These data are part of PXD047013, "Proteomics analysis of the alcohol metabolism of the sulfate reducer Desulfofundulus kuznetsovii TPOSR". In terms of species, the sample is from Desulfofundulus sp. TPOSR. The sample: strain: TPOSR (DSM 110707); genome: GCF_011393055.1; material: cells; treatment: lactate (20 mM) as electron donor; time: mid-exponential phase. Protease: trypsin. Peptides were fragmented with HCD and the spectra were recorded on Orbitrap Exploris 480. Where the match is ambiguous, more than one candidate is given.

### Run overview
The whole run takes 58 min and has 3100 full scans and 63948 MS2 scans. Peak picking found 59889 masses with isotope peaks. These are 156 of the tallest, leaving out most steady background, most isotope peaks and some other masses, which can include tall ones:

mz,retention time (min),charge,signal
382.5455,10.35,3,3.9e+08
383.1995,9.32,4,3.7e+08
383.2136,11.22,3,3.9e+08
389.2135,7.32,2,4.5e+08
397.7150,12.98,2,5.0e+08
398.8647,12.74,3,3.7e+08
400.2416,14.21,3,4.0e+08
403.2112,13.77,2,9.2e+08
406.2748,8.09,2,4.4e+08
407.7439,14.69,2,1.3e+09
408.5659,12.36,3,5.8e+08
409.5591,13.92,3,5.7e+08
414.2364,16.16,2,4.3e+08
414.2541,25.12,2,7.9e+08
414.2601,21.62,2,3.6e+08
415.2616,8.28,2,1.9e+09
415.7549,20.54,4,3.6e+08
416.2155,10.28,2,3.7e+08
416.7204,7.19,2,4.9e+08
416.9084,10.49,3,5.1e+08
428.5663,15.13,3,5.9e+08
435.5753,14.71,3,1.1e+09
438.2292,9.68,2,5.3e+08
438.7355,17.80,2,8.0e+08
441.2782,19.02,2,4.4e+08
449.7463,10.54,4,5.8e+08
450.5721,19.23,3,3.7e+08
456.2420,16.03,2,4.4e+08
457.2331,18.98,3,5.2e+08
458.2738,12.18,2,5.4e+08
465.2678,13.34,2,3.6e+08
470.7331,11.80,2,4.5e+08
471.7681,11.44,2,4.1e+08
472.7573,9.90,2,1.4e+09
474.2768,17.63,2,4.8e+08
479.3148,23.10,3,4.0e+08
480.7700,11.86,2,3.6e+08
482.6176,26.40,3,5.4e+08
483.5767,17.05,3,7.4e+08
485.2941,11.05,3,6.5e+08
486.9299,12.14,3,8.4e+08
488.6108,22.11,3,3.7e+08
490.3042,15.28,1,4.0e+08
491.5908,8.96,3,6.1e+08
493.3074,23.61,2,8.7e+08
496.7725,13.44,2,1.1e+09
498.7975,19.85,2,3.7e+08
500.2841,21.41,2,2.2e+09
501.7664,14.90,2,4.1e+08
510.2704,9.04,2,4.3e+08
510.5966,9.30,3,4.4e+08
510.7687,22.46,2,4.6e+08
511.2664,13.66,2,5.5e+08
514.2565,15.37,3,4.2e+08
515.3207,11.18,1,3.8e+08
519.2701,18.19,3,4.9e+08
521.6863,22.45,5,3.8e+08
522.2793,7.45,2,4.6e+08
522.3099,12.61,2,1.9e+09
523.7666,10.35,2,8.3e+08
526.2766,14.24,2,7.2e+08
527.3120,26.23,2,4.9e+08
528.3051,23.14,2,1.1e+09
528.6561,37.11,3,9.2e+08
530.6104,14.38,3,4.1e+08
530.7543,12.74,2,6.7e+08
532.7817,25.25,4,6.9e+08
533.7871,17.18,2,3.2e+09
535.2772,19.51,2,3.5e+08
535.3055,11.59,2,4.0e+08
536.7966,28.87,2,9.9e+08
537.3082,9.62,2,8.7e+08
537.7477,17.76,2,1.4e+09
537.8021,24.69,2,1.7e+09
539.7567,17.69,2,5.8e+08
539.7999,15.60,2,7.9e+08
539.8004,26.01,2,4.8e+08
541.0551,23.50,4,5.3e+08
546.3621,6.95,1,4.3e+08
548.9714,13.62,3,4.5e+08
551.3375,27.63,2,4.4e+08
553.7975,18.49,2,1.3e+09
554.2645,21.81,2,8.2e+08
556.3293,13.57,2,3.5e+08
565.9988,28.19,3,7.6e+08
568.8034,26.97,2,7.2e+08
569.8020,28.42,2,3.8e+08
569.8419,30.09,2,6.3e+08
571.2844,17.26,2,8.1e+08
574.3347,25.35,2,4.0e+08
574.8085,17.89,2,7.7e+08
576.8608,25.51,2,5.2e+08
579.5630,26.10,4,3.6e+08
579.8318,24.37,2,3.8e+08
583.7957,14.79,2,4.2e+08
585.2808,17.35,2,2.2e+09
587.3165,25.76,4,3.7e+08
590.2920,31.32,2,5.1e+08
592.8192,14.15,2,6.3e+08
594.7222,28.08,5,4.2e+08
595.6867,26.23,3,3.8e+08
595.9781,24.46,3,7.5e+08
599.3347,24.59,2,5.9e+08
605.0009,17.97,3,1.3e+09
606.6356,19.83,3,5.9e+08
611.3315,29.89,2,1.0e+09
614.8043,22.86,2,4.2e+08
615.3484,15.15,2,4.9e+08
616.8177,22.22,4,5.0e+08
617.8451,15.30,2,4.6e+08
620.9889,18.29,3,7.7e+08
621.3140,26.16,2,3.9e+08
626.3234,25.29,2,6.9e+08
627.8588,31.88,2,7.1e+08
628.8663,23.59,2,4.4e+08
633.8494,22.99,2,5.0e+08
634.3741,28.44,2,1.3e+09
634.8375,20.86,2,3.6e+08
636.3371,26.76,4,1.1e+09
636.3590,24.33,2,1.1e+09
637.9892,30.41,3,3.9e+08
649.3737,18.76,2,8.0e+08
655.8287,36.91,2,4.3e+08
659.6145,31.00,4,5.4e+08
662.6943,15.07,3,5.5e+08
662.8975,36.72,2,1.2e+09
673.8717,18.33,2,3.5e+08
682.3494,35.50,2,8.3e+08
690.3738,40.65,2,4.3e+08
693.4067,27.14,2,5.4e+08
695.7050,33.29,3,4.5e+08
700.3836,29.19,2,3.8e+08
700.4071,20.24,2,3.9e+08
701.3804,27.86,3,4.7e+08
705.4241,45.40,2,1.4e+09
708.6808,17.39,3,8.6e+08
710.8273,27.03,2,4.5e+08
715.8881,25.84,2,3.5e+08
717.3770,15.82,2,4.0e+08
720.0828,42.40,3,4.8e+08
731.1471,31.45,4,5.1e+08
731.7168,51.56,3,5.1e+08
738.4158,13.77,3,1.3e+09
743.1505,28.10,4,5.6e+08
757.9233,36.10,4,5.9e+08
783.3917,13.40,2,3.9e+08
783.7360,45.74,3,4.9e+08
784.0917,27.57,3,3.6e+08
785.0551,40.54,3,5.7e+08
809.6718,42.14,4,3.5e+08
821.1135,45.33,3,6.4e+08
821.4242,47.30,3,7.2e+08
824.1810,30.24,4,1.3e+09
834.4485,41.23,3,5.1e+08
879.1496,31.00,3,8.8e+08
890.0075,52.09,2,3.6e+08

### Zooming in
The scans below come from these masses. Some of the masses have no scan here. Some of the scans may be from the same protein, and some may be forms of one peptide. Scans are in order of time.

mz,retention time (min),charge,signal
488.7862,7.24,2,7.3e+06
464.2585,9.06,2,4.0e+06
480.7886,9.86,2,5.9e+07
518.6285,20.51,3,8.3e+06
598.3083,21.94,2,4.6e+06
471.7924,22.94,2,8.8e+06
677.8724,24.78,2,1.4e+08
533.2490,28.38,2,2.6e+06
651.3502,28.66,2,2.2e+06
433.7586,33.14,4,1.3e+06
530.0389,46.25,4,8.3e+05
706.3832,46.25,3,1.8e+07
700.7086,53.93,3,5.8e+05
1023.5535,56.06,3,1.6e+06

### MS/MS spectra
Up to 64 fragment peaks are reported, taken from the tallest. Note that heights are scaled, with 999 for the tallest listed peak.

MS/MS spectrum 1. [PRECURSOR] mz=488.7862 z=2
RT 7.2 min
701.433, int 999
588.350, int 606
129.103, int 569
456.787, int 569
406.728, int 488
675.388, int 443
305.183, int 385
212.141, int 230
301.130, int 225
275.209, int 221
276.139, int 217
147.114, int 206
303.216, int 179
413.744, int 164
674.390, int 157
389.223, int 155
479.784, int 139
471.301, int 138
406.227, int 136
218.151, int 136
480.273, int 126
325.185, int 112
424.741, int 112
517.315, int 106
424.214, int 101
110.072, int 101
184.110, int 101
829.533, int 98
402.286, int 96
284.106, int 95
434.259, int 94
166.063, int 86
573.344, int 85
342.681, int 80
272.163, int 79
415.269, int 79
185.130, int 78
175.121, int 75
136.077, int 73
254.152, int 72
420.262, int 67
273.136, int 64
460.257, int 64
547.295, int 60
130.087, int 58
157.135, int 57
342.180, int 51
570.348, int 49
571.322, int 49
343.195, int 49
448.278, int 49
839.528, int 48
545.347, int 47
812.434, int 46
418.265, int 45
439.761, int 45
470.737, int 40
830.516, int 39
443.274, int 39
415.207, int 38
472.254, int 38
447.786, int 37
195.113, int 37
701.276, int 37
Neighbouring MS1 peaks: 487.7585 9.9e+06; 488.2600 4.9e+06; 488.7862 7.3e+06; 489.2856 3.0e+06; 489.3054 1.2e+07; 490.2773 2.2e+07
What it could be:
1. M[+15.9949]KLADRVK | almost certain, 99%
Source protein: Aminotransferase (SAMN02745219_00479, A0A1M6BQT0, Desulfofundulus thermosubterraneus)
Interpreted peaks:
y1-18: 129.103
y1-17: 130.087
y1: 147.114
b2-64: 212.141
b2: 276.139
b3: 389.223
y3: 402.286
b7-18^2+: 406.728
y7^2+: 415.269
p-64^2+: 456.787
b4: 460.257
p-18^2+: 479.784
p-17^2+: 480.273
y4: 517.315
y5-18: 570.348
y5-17: 571.322
y5: 588.350
y6: 701.433
y7: 829.533

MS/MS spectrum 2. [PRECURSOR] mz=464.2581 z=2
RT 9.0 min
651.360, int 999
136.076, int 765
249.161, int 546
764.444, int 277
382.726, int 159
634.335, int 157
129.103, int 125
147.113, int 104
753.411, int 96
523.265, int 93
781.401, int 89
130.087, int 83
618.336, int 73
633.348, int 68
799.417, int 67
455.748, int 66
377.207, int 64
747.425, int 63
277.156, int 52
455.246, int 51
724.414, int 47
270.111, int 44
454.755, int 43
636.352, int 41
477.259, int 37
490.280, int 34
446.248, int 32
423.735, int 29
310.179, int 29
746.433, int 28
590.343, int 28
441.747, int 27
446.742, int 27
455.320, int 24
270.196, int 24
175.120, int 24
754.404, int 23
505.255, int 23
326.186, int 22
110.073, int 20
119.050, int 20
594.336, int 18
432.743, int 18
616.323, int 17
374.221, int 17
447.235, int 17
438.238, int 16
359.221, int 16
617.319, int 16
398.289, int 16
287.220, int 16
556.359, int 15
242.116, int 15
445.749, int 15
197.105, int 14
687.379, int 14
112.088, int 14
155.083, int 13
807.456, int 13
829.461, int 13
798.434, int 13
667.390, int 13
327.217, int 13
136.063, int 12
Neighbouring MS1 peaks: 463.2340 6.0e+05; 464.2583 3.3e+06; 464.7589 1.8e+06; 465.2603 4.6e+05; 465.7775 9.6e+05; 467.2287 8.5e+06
What it could be:
1. YIGRQYK | almost certain, 99%
Source protein: Aminotransferase (SAMN02745219_00479, A0A1M6BQT0, Desulfofundulus thermosubterraneus)
Interpreted peaks:
imm. R-17: 112.088
y1-18: 129.103
y1-17: 130.087
imm. Y: 136.076
y1: 147.113
a2: 249.161
b2: 277.156
y2: 310.179
y5^2+: 326.186
IGR internal: 327.217
y6^2+: 382.726
y3: 438.238
p-17^2+: 455.748
b4: 490.280
GRQY internal: 505.255
a5: 590.343
y4: 594.336
b5: 618.336
y5-17: 634.335
y5: 651.360
y6-17: 747.425
a6: 753.411
y6: 764.444
b6: 781.401

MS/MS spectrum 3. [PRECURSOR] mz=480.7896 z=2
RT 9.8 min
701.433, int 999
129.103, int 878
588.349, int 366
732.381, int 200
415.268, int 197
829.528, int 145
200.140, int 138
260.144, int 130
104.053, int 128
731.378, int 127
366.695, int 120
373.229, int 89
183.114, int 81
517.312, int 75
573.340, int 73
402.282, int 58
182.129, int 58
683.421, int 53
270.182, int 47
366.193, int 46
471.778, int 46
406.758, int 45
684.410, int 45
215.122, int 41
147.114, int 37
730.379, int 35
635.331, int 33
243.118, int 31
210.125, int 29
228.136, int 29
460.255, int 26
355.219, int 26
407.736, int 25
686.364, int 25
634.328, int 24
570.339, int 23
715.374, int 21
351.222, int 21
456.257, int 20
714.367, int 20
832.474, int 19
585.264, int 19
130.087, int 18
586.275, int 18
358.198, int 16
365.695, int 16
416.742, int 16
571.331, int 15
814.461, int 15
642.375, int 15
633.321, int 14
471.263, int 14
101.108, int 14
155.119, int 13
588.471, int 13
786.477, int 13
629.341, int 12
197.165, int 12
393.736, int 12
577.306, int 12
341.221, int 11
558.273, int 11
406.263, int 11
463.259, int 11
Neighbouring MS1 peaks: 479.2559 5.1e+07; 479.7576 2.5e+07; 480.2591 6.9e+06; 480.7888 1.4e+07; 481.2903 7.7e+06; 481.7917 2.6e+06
Against scan 1, the neutral mass is about 15.99 Da lighter. The peaks in common include scan 1's y1, y3, y4, y5, y6, y7 and y7^2+. Shifted by that mass: scan 1's b2 to 260.144, b3 to 373.229.
What it could be:
1. MKLADRVK | almost certain, 99%
Source protein: Aminotransferase (SAMN02745219_00479, A0A1M6BQT0, Desulfofundulus thermosubterraneus)
Interpreted peaks:
imm. K: 101.108
imm. M: 104.053
y1-18: 129.103
y1-17: 130.087
y1: 147.114
b2-17: 243.118
b2: 260.144
y6^2+: 351.222
b3-18: 355.219
b6^2+: 358.198
b3: 373.229
y3: 402.282
y7-18^2+: 406.263
y7-17^2+: 406.758
b7^2+: 407.736
y7^2+: 415.268
LADR internal: 456.257
p-18^2+: 471.778
y4: 517.312
y5-18: 570.339
y5: 588.349
y6-18: 683.421
y6-17: 684.410
y6: 701.433
b7: 814.461
y7: 829.528

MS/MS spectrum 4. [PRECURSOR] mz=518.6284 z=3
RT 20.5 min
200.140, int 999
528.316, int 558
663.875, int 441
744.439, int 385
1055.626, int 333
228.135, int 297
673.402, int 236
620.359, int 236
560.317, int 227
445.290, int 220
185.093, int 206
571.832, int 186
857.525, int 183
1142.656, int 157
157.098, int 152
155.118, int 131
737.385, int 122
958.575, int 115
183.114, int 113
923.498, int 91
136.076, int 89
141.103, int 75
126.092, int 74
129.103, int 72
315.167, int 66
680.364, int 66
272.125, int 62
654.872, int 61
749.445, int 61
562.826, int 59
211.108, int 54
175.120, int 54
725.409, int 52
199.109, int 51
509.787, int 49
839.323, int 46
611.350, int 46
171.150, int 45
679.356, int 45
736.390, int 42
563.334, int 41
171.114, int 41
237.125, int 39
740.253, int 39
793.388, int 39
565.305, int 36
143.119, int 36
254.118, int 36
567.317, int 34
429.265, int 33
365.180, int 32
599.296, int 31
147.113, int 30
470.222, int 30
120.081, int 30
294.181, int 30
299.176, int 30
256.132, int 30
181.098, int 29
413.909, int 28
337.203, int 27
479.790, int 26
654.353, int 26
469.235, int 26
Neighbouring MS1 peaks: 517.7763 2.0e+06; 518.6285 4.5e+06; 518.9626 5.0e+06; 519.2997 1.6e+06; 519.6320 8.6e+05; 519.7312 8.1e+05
What it could be:
1. NISPSPTLAIDARAK | almost certain, 99%
Source protein: Aminotransferase (SAMN02745219_00479, A0A1M6BQT0, Desulfofundulus thermosubterraneus)
Interpreted peaks:
y1-18: 129.103
y1: 147.113
SP-28 internal: 157.098
PT-28 internal: 171.114
PT-18 internal: 181.098
SP internal: 185.093
PT internal: 199.109
a2: 200.140
b2-17: 211.108
b2: 228.135
SPS internal: 272.125
b3: 315.167
y6^2+: 337.203
y12^3+: 413.909
y8^2+: 429.265
y4: 445.290
y9^2+: 479.790
y10^2+: 528.316
y5: 560.317
y11-18^2+: 562.826
PSPTLA internal: 567.317
y11^2+: 571.832
y12-18^2+: 611.350
y12^2+: 620.359
y13-18^2+: 654.872
y13^2+: 663.875
y6: 673.402
y7: 744.439
y8: 857.525
y9: 958.575
y10: 1055.626
y11: 1142.656

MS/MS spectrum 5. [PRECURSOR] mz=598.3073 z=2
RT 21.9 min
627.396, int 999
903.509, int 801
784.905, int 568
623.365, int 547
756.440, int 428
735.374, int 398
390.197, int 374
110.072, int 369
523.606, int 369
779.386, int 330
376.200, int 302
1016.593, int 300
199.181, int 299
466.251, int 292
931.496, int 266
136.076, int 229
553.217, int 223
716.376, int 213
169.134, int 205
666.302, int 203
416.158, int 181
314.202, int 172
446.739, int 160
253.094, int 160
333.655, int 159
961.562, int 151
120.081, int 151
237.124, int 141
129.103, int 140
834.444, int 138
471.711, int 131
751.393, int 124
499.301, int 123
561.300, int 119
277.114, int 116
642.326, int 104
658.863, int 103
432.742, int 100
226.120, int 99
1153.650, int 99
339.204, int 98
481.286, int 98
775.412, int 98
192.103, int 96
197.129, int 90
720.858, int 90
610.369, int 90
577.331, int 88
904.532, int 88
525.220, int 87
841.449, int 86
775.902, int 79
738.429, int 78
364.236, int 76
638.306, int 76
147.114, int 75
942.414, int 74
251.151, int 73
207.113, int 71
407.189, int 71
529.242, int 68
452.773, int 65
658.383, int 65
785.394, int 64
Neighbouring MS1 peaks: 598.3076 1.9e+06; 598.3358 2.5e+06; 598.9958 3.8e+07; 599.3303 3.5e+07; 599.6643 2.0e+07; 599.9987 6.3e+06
What it could be:
1. YTPVGGTMELK | highly likely, 90%
Source protein: Aminotransferase (SAMN02745219_00479, A0A1M6BQT0, Desulfofundulus thermosubterraneus)
Interpreted peaks:
y1-18: 129.103
imm. Y: 136.076
y1: 147.114
a2: 237.124
y9^2+: 466.251
y7: 735.374
y8: 834.444
y9: 931.496

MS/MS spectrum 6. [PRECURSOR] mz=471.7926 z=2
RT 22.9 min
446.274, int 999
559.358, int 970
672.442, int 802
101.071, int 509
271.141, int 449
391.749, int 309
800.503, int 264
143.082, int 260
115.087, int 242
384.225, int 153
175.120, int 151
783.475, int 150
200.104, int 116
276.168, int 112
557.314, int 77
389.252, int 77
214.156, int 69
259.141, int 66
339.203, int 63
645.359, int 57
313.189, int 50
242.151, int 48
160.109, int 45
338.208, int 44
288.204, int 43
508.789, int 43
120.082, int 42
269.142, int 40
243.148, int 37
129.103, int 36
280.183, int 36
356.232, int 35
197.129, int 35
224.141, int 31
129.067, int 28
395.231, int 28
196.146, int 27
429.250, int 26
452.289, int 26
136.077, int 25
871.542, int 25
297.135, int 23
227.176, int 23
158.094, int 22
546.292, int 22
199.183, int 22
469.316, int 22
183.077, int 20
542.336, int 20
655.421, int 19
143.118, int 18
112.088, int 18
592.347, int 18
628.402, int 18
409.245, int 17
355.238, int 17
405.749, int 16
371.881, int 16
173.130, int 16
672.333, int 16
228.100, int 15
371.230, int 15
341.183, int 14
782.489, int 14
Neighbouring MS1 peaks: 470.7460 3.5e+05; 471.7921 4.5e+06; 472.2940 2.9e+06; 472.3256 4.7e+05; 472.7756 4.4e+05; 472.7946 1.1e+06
What it could be:
1. AAQLLGITR | almost certain, 99%
Source protein: Stage 0 sporulation protein A homolog (SAMN02745219_00277, A0A1M6B257, Desulfofundulus thermosubterraneus)
Interpreted peaks:
imm. Q: 101.071
imm. R-17: 112.088
a2: 115.087
b2: 143.082
y1-17: 158.094
y1: 175.120
LL-28 internal: 199.183
AQ internal: 200.104
QL-28 internal: 214.156
LL internal: 227.176
QL internal: 242.151
a3: 243.148
y2-17: 259.141
b3: 271.141
y2: 276.168
y5^2+: 280.183
AQL internal: 313.189
QLL internal: 355.238
a4: 356.232
b4: 384.225
y3: 389.252
y7-18^2+: 391.749
y4-17: 429.250
y4: 446.274
y5-17: 542.336
y5: 559.358
y6-17: 655.421
y6: 672.442
y7-18: 782.489
y7-17: 783.475
y7: 800.503
y8: 871.542

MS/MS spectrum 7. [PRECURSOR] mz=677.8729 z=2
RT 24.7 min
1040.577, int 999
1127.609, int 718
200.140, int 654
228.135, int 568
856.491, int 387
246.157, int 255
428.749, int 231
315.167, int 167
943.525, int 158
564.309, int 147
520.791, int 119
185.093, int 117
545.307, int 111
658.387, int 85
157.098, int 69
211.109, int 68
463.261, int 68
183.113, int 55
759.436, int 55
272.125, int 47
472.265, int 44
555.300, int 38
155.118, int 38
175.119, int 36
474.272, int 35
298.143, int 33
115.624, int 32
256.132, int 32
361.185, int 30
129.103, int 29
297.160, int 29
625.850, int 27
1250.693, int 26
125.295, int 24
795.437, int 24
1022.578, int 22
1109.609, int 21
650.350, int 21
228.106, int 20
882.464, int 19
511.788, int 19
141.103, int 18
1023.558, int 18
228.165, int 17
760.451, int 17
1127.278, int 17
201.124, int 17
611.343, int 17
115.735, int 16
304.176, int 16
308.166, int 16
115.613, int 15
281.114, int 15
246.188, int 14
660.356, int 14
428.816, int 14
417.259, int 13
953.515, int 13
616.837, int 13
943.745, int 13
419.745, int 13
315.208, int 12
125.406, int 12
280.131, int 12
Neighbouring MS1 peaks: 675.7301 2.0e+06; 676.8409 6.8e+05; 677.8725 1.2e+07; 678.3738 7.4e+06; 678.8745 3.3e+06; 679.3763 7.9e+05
Against scan 4, the neutral mass is about 199.13 Da lighter. Recurring here: scan 4's b2 and b3. Moved by the same mass: scan 4's y4 to 246.157 (y2 here), y5 to 361.185 (y3 here), y6 to 474.272 (y4 here), y7 to 545.307 (y5 here), y8 to 658.387 (y6 here).
What it could be:
1. NISPSPTLAIDAR | almost certain, 99%
Source protein: Aminotransferase (SAMN02745219_00479, A0A1M6BQT0, Desulfofundulus thermosubterraneus)
Interpreted peaks:
SP-28 internal: 157.098
y1: 175.119
IS-18 internal: 183.113
SP internal: 185.093
a2: 200.140
IS internal: 201.124
b2-17: 211.109
b2: 228.135
y2: 246.157
SPS internal: 272.125
b3-18: 297.160
b3-17: 298.143
b3: 315.167
y3: 361.185
y8-18^2+: 419.745
y8^2+: 428.749
y9-18^2+: 463.261
y9^2+: 472.265
y4: 474.272
y10-18^2+: 511.788
y10^2+: 520.791
y5: 545.307
y11-18^2+: 555.300
y11^2+: 564.309
PTLAID internal: 611.343
y6: 658.387
y7: 759.436
y8: 856.491
y9: 943.525
y10-17: 1023.558
y10: 1040.577
y11: 1127.609

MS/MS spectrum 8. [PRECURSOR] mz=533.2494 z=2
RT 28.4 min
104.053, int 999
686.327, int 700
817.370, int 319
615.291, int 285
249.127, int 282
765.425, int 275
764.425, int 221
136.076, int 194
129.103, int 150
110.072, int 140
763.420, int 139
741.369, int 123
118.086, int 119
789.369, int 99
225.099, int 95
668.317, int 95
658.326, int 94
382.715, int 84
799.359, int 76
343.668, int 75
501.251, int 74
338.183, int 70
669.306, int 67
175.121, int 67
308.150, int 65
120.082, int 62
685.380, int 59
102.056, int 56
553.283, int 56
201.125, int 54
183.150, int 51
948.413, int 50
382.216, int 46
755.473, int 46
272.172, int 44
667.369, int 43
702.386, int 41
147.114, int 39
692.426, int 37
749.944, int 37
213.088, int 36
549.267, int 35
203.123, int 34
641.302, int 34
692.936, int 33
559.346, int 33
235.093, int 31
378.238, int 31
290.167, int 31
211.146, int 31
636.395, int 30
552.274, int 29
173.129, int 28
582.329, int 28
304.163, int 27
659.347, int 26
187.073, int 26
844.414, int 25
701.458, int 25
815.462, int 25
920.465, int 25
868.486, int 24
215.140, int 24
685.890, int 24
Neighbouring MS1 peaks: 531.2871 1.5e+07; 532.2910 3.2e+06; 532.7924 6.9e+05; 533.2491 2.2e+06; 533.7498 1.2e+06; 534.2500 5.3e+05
What it could be:
1. HSLYNAMMV | almost certain, 99%
Source protein: Aminotransferase (SAMN02745219_00479, A0A1M6BQT0, Desulfofundulus thermosubterraneus)
Interpreted peaks:
imm. M: 104.053
imm. H: 110.072
y1: 118.086
imm. Y: 136.076
SL-28 internal: 173.129
SL internal: 201.125
b2: 225.099
y2: 249.127
b5^2+: 308.150
b3: 338.183
b6^2+: 343.668
b4: 501.251
b5: 615.291
b6-18: 668.317
b6-17: 669.306
b6: 686.327
a7: 789.369
b7-18: 799.359
b7: 817.370
b8: 948.413

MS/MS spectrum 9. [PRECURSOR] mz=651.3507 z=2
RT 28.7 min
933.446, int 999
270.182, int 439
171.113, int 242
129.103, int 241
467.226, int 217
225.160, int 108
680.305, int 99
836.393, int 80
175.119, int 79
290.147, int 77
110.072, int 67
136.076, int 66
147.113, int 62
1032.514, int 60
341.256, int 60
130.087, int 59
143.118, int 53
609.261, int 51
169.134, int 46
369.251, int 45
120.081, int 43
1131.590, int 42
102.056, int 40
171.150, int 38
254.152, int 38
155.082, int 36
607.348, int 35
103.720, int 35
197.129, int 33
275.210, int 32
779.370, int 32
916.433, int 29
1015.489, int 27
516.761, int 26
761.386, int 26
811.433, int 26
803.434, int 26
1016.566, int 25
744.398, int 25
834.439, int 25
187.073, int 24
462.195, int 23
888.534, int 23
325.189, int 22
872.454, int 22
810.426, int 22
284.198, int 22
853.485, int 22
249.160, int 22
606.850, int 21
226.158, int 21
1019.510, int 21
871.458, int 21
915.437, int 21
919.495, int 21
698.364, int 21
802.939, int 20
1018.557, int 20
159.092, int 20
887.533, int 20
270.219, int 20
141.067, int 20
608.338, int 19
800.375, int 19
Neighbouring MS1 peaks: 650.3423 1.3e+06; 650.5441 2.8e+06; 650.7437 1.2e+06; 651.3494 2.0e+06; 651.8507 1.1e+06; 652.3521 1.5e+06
What it could be:
1. VAVVPGVAFGDDR | almost certain, 99%
Source protein: Aminotransferase (SAMN02745219_00479, A0A1M6BQT0, Desulfofundulus thermosubterraneus)
Interpreted peaks:
imm. F: 120.081
a2: 143.118
PG internal: 155.082
VP-28 internal: 169.134
b2: 171.113
y1: 175.119
VP internal: 197.129
VPG internal: 254.152
b3: 270.182
y2: 290.147
PGVA internal: 325.189
a4: 341.256
b4: 369.251
y4: 462.195
y9^2+: 467.226
y10^2+: 516.761
y5: 609.261
y6: 680.305
y7: 779.370
y8: 836.393
y9-18: 915.437
y9: 933.446
y10-17: 1015.489
y10: 1032.514
y11: 1131.590

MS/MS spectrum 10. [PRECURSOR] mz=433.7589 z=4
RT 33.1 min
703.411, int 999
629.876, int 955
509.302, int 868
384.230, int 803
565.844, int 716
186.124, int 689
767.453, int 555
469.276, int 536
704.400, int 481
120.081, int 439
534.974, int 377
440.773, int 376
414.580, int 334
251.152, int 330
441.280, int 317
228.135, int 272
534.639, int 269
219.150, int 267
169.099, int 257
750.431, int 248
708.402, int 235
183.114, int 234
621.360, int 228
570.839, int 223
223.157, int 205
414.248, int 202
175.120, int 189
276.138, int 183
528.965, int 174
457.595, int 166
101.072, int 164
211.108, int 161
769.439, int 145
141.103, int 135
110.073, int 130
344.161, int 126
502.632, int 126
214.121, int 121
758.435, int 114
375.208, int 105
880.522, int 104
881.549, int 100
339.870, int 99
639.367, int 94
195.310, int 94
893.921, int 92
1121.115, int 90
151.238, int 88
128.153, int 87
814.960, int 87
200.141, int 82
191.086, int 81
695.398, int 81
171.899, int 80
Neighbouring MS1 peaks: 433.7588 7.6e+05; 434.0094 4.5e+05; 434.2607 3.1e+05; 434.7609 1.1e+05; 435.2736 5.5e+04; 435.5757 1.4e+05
What it could be:
1. LNVFQIHLPPLRER | almost certain, 99%
Source protein: Stage 0 sporulation protein A homolog (SAMN02745219_00277, A0A1M6B257, Desulfofundulus thermosubterraneus)
Interpreted peaks:
imm. Q: 101.072
imm. H: 110.073
imm. F: 120.081
y1: 175.120
NV-28 internal: 186.124
a2: 200.141
b2-17: 211.108
NV internal: 214.121
IH-28 internal: 223.157
b2: 228.135
IH internal: 251.152
y8^3+: 339.870
y6^2+: 384.230
y7^2+: 440.773
y11^3+: 469.276
y8^2+: 509.302
y9^2+: 565.844
y10-17^2+: 621.360
y10^2+: 629.876
y11^2+: 703.411
y6-17: 750.431
y6: 767.453

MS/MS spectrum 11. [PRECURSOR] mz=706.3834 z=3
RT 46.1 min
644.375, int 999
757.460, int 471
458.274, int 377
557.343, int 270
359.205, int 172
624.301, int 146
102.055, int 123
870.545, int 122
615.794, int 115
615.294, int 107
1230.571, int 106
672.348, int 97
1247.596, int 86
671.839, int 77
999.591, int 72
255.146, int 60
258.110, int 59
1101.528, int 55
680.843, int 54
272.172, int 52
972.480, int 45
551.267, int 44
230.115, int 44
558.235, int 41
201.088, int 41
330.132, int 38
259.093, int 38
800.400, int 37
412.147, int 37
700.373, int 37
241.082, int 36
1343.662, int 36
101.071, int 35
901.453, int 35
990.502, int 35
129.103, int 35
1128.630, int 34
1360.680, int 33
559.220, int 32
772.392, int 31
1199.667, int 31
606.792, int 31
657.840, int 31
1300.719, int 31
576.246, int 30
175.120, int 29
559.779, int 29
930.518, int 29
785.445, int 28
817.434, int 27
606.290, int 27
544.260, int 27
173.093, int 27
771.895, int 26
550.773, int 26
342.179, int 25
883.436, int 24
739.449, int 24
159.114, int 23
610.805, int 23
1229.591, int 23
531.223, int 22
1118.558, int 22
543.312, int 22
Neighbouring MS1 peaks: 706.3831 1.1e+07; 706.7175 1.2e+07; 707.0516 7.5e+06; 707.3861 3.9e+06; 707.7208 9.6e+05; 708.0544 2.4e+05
What it could be:
1. QENGFKLTAEELLSVVSPR | almost certain, 99%
Source protein: Aminotransferase (SAMN02745219_00479, A0A1M6BQT0, Desulfofundulus thermosubterraneus)
Interpreted peaks:
a1: 101.071
imm. E: 102.055
TA internal: 173.093
y1: 175.120
AE internal: 201.088
a2: 230.115
b2-17: 241.082
y2-17: 255.146
b2: 258.110
EE internal: 259.093
y2: 272.172
AEE internal: 330.132
y3-17: 342.179
y3: 359.205
b4-17: 412.147
y4: 458.274
b10-18^2+: 550.773
b10-17^2+: 551.267
y5: 557.343
b5-18: 558.235
b5-17: 559.220
b10^2+: 559.779
b5: 576.246
b11-18^2+: 615.294
b11-17^2+: 615.794
b11^2+: 624.301
y6: 644.375
b12-18^2+: 671.839
b12^2+: 680.843
p-18^3+: 700.373
y7-18: 739.449
y7: 757.460
b14-18^2+: 771.895
b14-17^2+: 772.392
b7-17: 800.400
y8: 870.545
b8-17: 901.453
y17^2+: 930.518
b9-17: 972.480
y9: 999.591
b10-17: 1101.528
b10: 1118.558
y10: 1128.630
y11: 1199.667
b11-18: 1229.591
b11-17: 1230.571
b11: 1247.596
y12: 1300.719
b12-17: 1343.662
b12: 1360.680

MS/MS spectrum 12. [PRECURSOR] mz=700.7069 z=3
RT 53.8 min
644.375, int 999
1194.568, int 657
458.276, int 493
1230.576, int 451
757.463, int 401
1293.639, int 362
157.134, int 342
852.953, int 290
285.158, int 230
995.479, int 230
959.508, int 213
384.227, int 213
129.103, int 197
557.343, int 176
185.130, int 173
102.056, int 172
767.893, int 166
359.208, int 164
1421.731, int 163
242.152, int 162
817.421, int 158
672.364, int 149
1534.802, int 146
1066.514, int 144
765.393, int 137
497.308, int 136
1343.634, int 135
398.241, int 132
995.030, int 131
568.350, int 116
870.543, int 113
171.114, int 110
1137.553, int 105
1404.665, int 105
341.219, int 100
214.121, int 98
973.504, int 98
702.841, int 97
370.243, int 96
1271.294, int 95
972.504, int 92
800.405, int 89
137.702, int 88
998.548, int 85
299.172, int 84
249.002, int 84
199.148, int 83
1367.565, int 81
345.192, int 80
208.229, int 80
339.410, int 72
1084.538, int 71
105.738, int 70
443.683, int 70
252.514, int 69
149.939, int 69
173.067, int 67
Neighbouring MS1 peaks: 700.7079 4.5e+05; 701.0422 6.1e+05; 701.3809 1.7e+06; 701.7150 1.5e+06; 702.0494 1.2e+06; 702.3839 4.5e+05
Compared with scan 11, this peptide measures about 17.03 Da lighter. Shared peaks include that scan's y3, y4, y5, y6, y7 and y8. Shifted by that mass: that scan's b11 to 1230.576, b12 to 1343.634.
What it could be:
1. [-17.0265]-QENGFKLTAEELLSVVSPR | highly likely, 90%
Source protein: Aminotransferase (SAMN02745219_00479, A0A1M6BQT0, Desulfofundulus thermosubterraneus)
Interpreted peaks:
imm. E: 102.056
y3: 359.208
y4: 458.276
y5: 557.343
y6: 644.375
y7: 757.463
b7: 800.405
y8: 870.543
y18^2+: 995.030
b11: 1230.576
b12: 1343.634
Likely also present: LAGGVAVIQVGAATETEMKEK (3+), giving b2 185.130, b3 242.152, b4 299.172, b5 398.241, b7 568.350, y8 995.479, y9 1066.514, y10 1137.553, y11 1194.568, y12 1293.639

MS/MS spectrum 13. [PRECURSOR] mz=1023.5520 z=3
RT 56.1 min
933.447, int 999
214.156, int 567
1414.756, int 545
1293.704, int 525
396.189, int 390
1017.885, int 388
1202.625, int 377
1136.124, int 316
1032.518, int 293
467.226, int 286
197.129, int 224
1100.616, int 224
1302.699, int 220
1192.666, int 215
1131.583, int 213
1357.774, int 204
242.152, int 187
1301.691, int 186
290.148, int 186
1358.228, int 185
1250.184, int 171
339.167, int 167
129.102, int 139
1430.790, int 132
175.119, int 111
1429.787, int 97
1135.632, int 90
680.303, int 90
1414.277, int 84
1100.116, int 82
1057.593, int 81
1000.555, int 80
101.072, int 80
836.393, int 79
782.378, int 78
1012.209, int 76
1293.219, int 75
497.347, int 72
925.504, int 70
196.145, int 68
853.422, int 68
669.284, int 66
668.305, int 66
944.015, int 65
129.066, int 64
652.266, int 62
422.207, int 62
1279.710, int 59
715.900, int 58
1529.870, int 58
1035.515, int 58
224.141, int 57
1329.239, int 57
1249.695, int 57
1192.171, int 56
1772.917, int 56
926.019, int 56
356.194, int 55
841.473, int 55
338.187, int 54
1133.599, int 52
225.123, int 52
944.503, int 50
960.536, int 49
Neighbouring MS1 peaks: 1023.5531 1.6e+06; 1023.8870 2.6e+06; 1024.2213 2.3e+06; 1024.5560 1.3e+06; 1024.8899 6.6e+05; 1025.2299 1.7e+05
Compared with scan 9, the neutral mass is about 1766.95 Da heavier. Shared peaks include that scan's y1, y2, y6, y8, y9, y9^2+, y10 and y11.
What it could be:
1. QINGASDLASLLLDEVKVAVVPGVAFGDDR | almost certain, 99%
Source protein: Aminotransferase (SAMN02745219_00479, A0A1M6BQT0, Desulfofundulus thermosubterraneus)
Interpreted peaks:
a1: 101.072
GA internal: 129.066
y1: 175.119
VP internal: 197.129
a2: 214.156
b2-18: 224.141
b2-17: 225.123
b2: 242.152
y2: 290.148
b3-18: 338.187
b3-17: 339.167
b3: 356.194
b4-17: 396.189
y9^2+: 467.226
b7-18: 668.305
b7-17: 669.284
y6: 680.303
b8-17: 782.378
y8: 836.393
b18-17^2+: 925.504
y9: 933.447
b19-18^2+: 960.536
p-17^3+: 1017.885
y10: 1032.518
y21^2+: 1100.116
y11: 1131.583
y22^2+: 1135.632
y23^2+: 1192.171
y12: 1202.625
y24^2+: 1249.695
b13-17: 1279.710
y13: 1301.691
y13 isotope: 1302.699
y14: 1429.787
y14 isotope: 1430.790
y17: 1772.917

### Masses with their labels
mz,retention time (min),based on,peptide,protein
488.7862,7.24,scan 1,M[+15.9949]KLADRVK,Aminotransferase (A0A1M6BQT0)
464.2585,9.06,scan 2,YIGRQYK,Aminotransferase (A0A1M6BQT0)
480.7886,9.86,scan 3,MKLADRVK,Aminotransferase (A0A1M6BQT0)
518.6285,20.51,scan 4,NISPSPTLAIDARAK,Aminotransferase (A0A1M6BQT0)
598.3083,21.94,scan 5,YTPVGGTMELK,Aminotransferase (A0A1M6BQT0)
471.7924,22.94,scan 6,AAQLLGITR,Stage 0 sporulation protein A homolog (A0A1M6B257)
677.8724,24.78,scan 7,NISPSPTLAIDAR,Aminotransferase (A0A1M6BQT0)
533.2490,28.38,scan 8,HSLYNAMMV,Aminotransferase (A0A1M6BQT0)
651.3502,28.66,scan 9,VAVVPGVAFGDDR,Aminotransferase (A0A1M6BQT0)
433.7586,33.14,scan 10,LNVFQIHLPPLRER,Stage 0 sporulation protein A homolog (A0A1M6B257)
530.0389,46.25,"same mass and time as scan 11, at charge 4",QENGFKLTAEELLSVVSPR,Aminotransferase (A0A1M6BQT0)
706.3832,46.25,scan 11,QENGFKLTAEELLSVVSPR,Aminotransferase (A0A1M6BQT0)
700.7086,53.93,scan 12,[-17.0265]-QENGFKLTAEELLSVVSPR,Aminotransferase (A0A1M6BQT0)
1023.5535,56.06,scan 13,QINGASDLASLLLDEVKVAVVPGVAFGDDR,Aminotransferase (A0A1M6BQT0)

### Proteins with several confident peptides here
- Scans 1, 2, 3, 4, 5, 7, 8, 9, 11, 12 and 13: 9 peptides of Aminotransferase (SAMN02745219_00479, A0A1M6BQT0, Desulfofundulus thermosubterraneus). These scans cover residues 1-23, 63-73, 101-109, 145-163, 331-337 and 340-369 of its 397 residues.
- Scans 6 and 10: 2 peptides of Stage 0 sporulation protein A homolog (SAMN02745219_00277, A0A1M6B257, Desulfofundulus thermosubterraneus). These scans cover residues 302-315 and 427-435 of its 450 residues.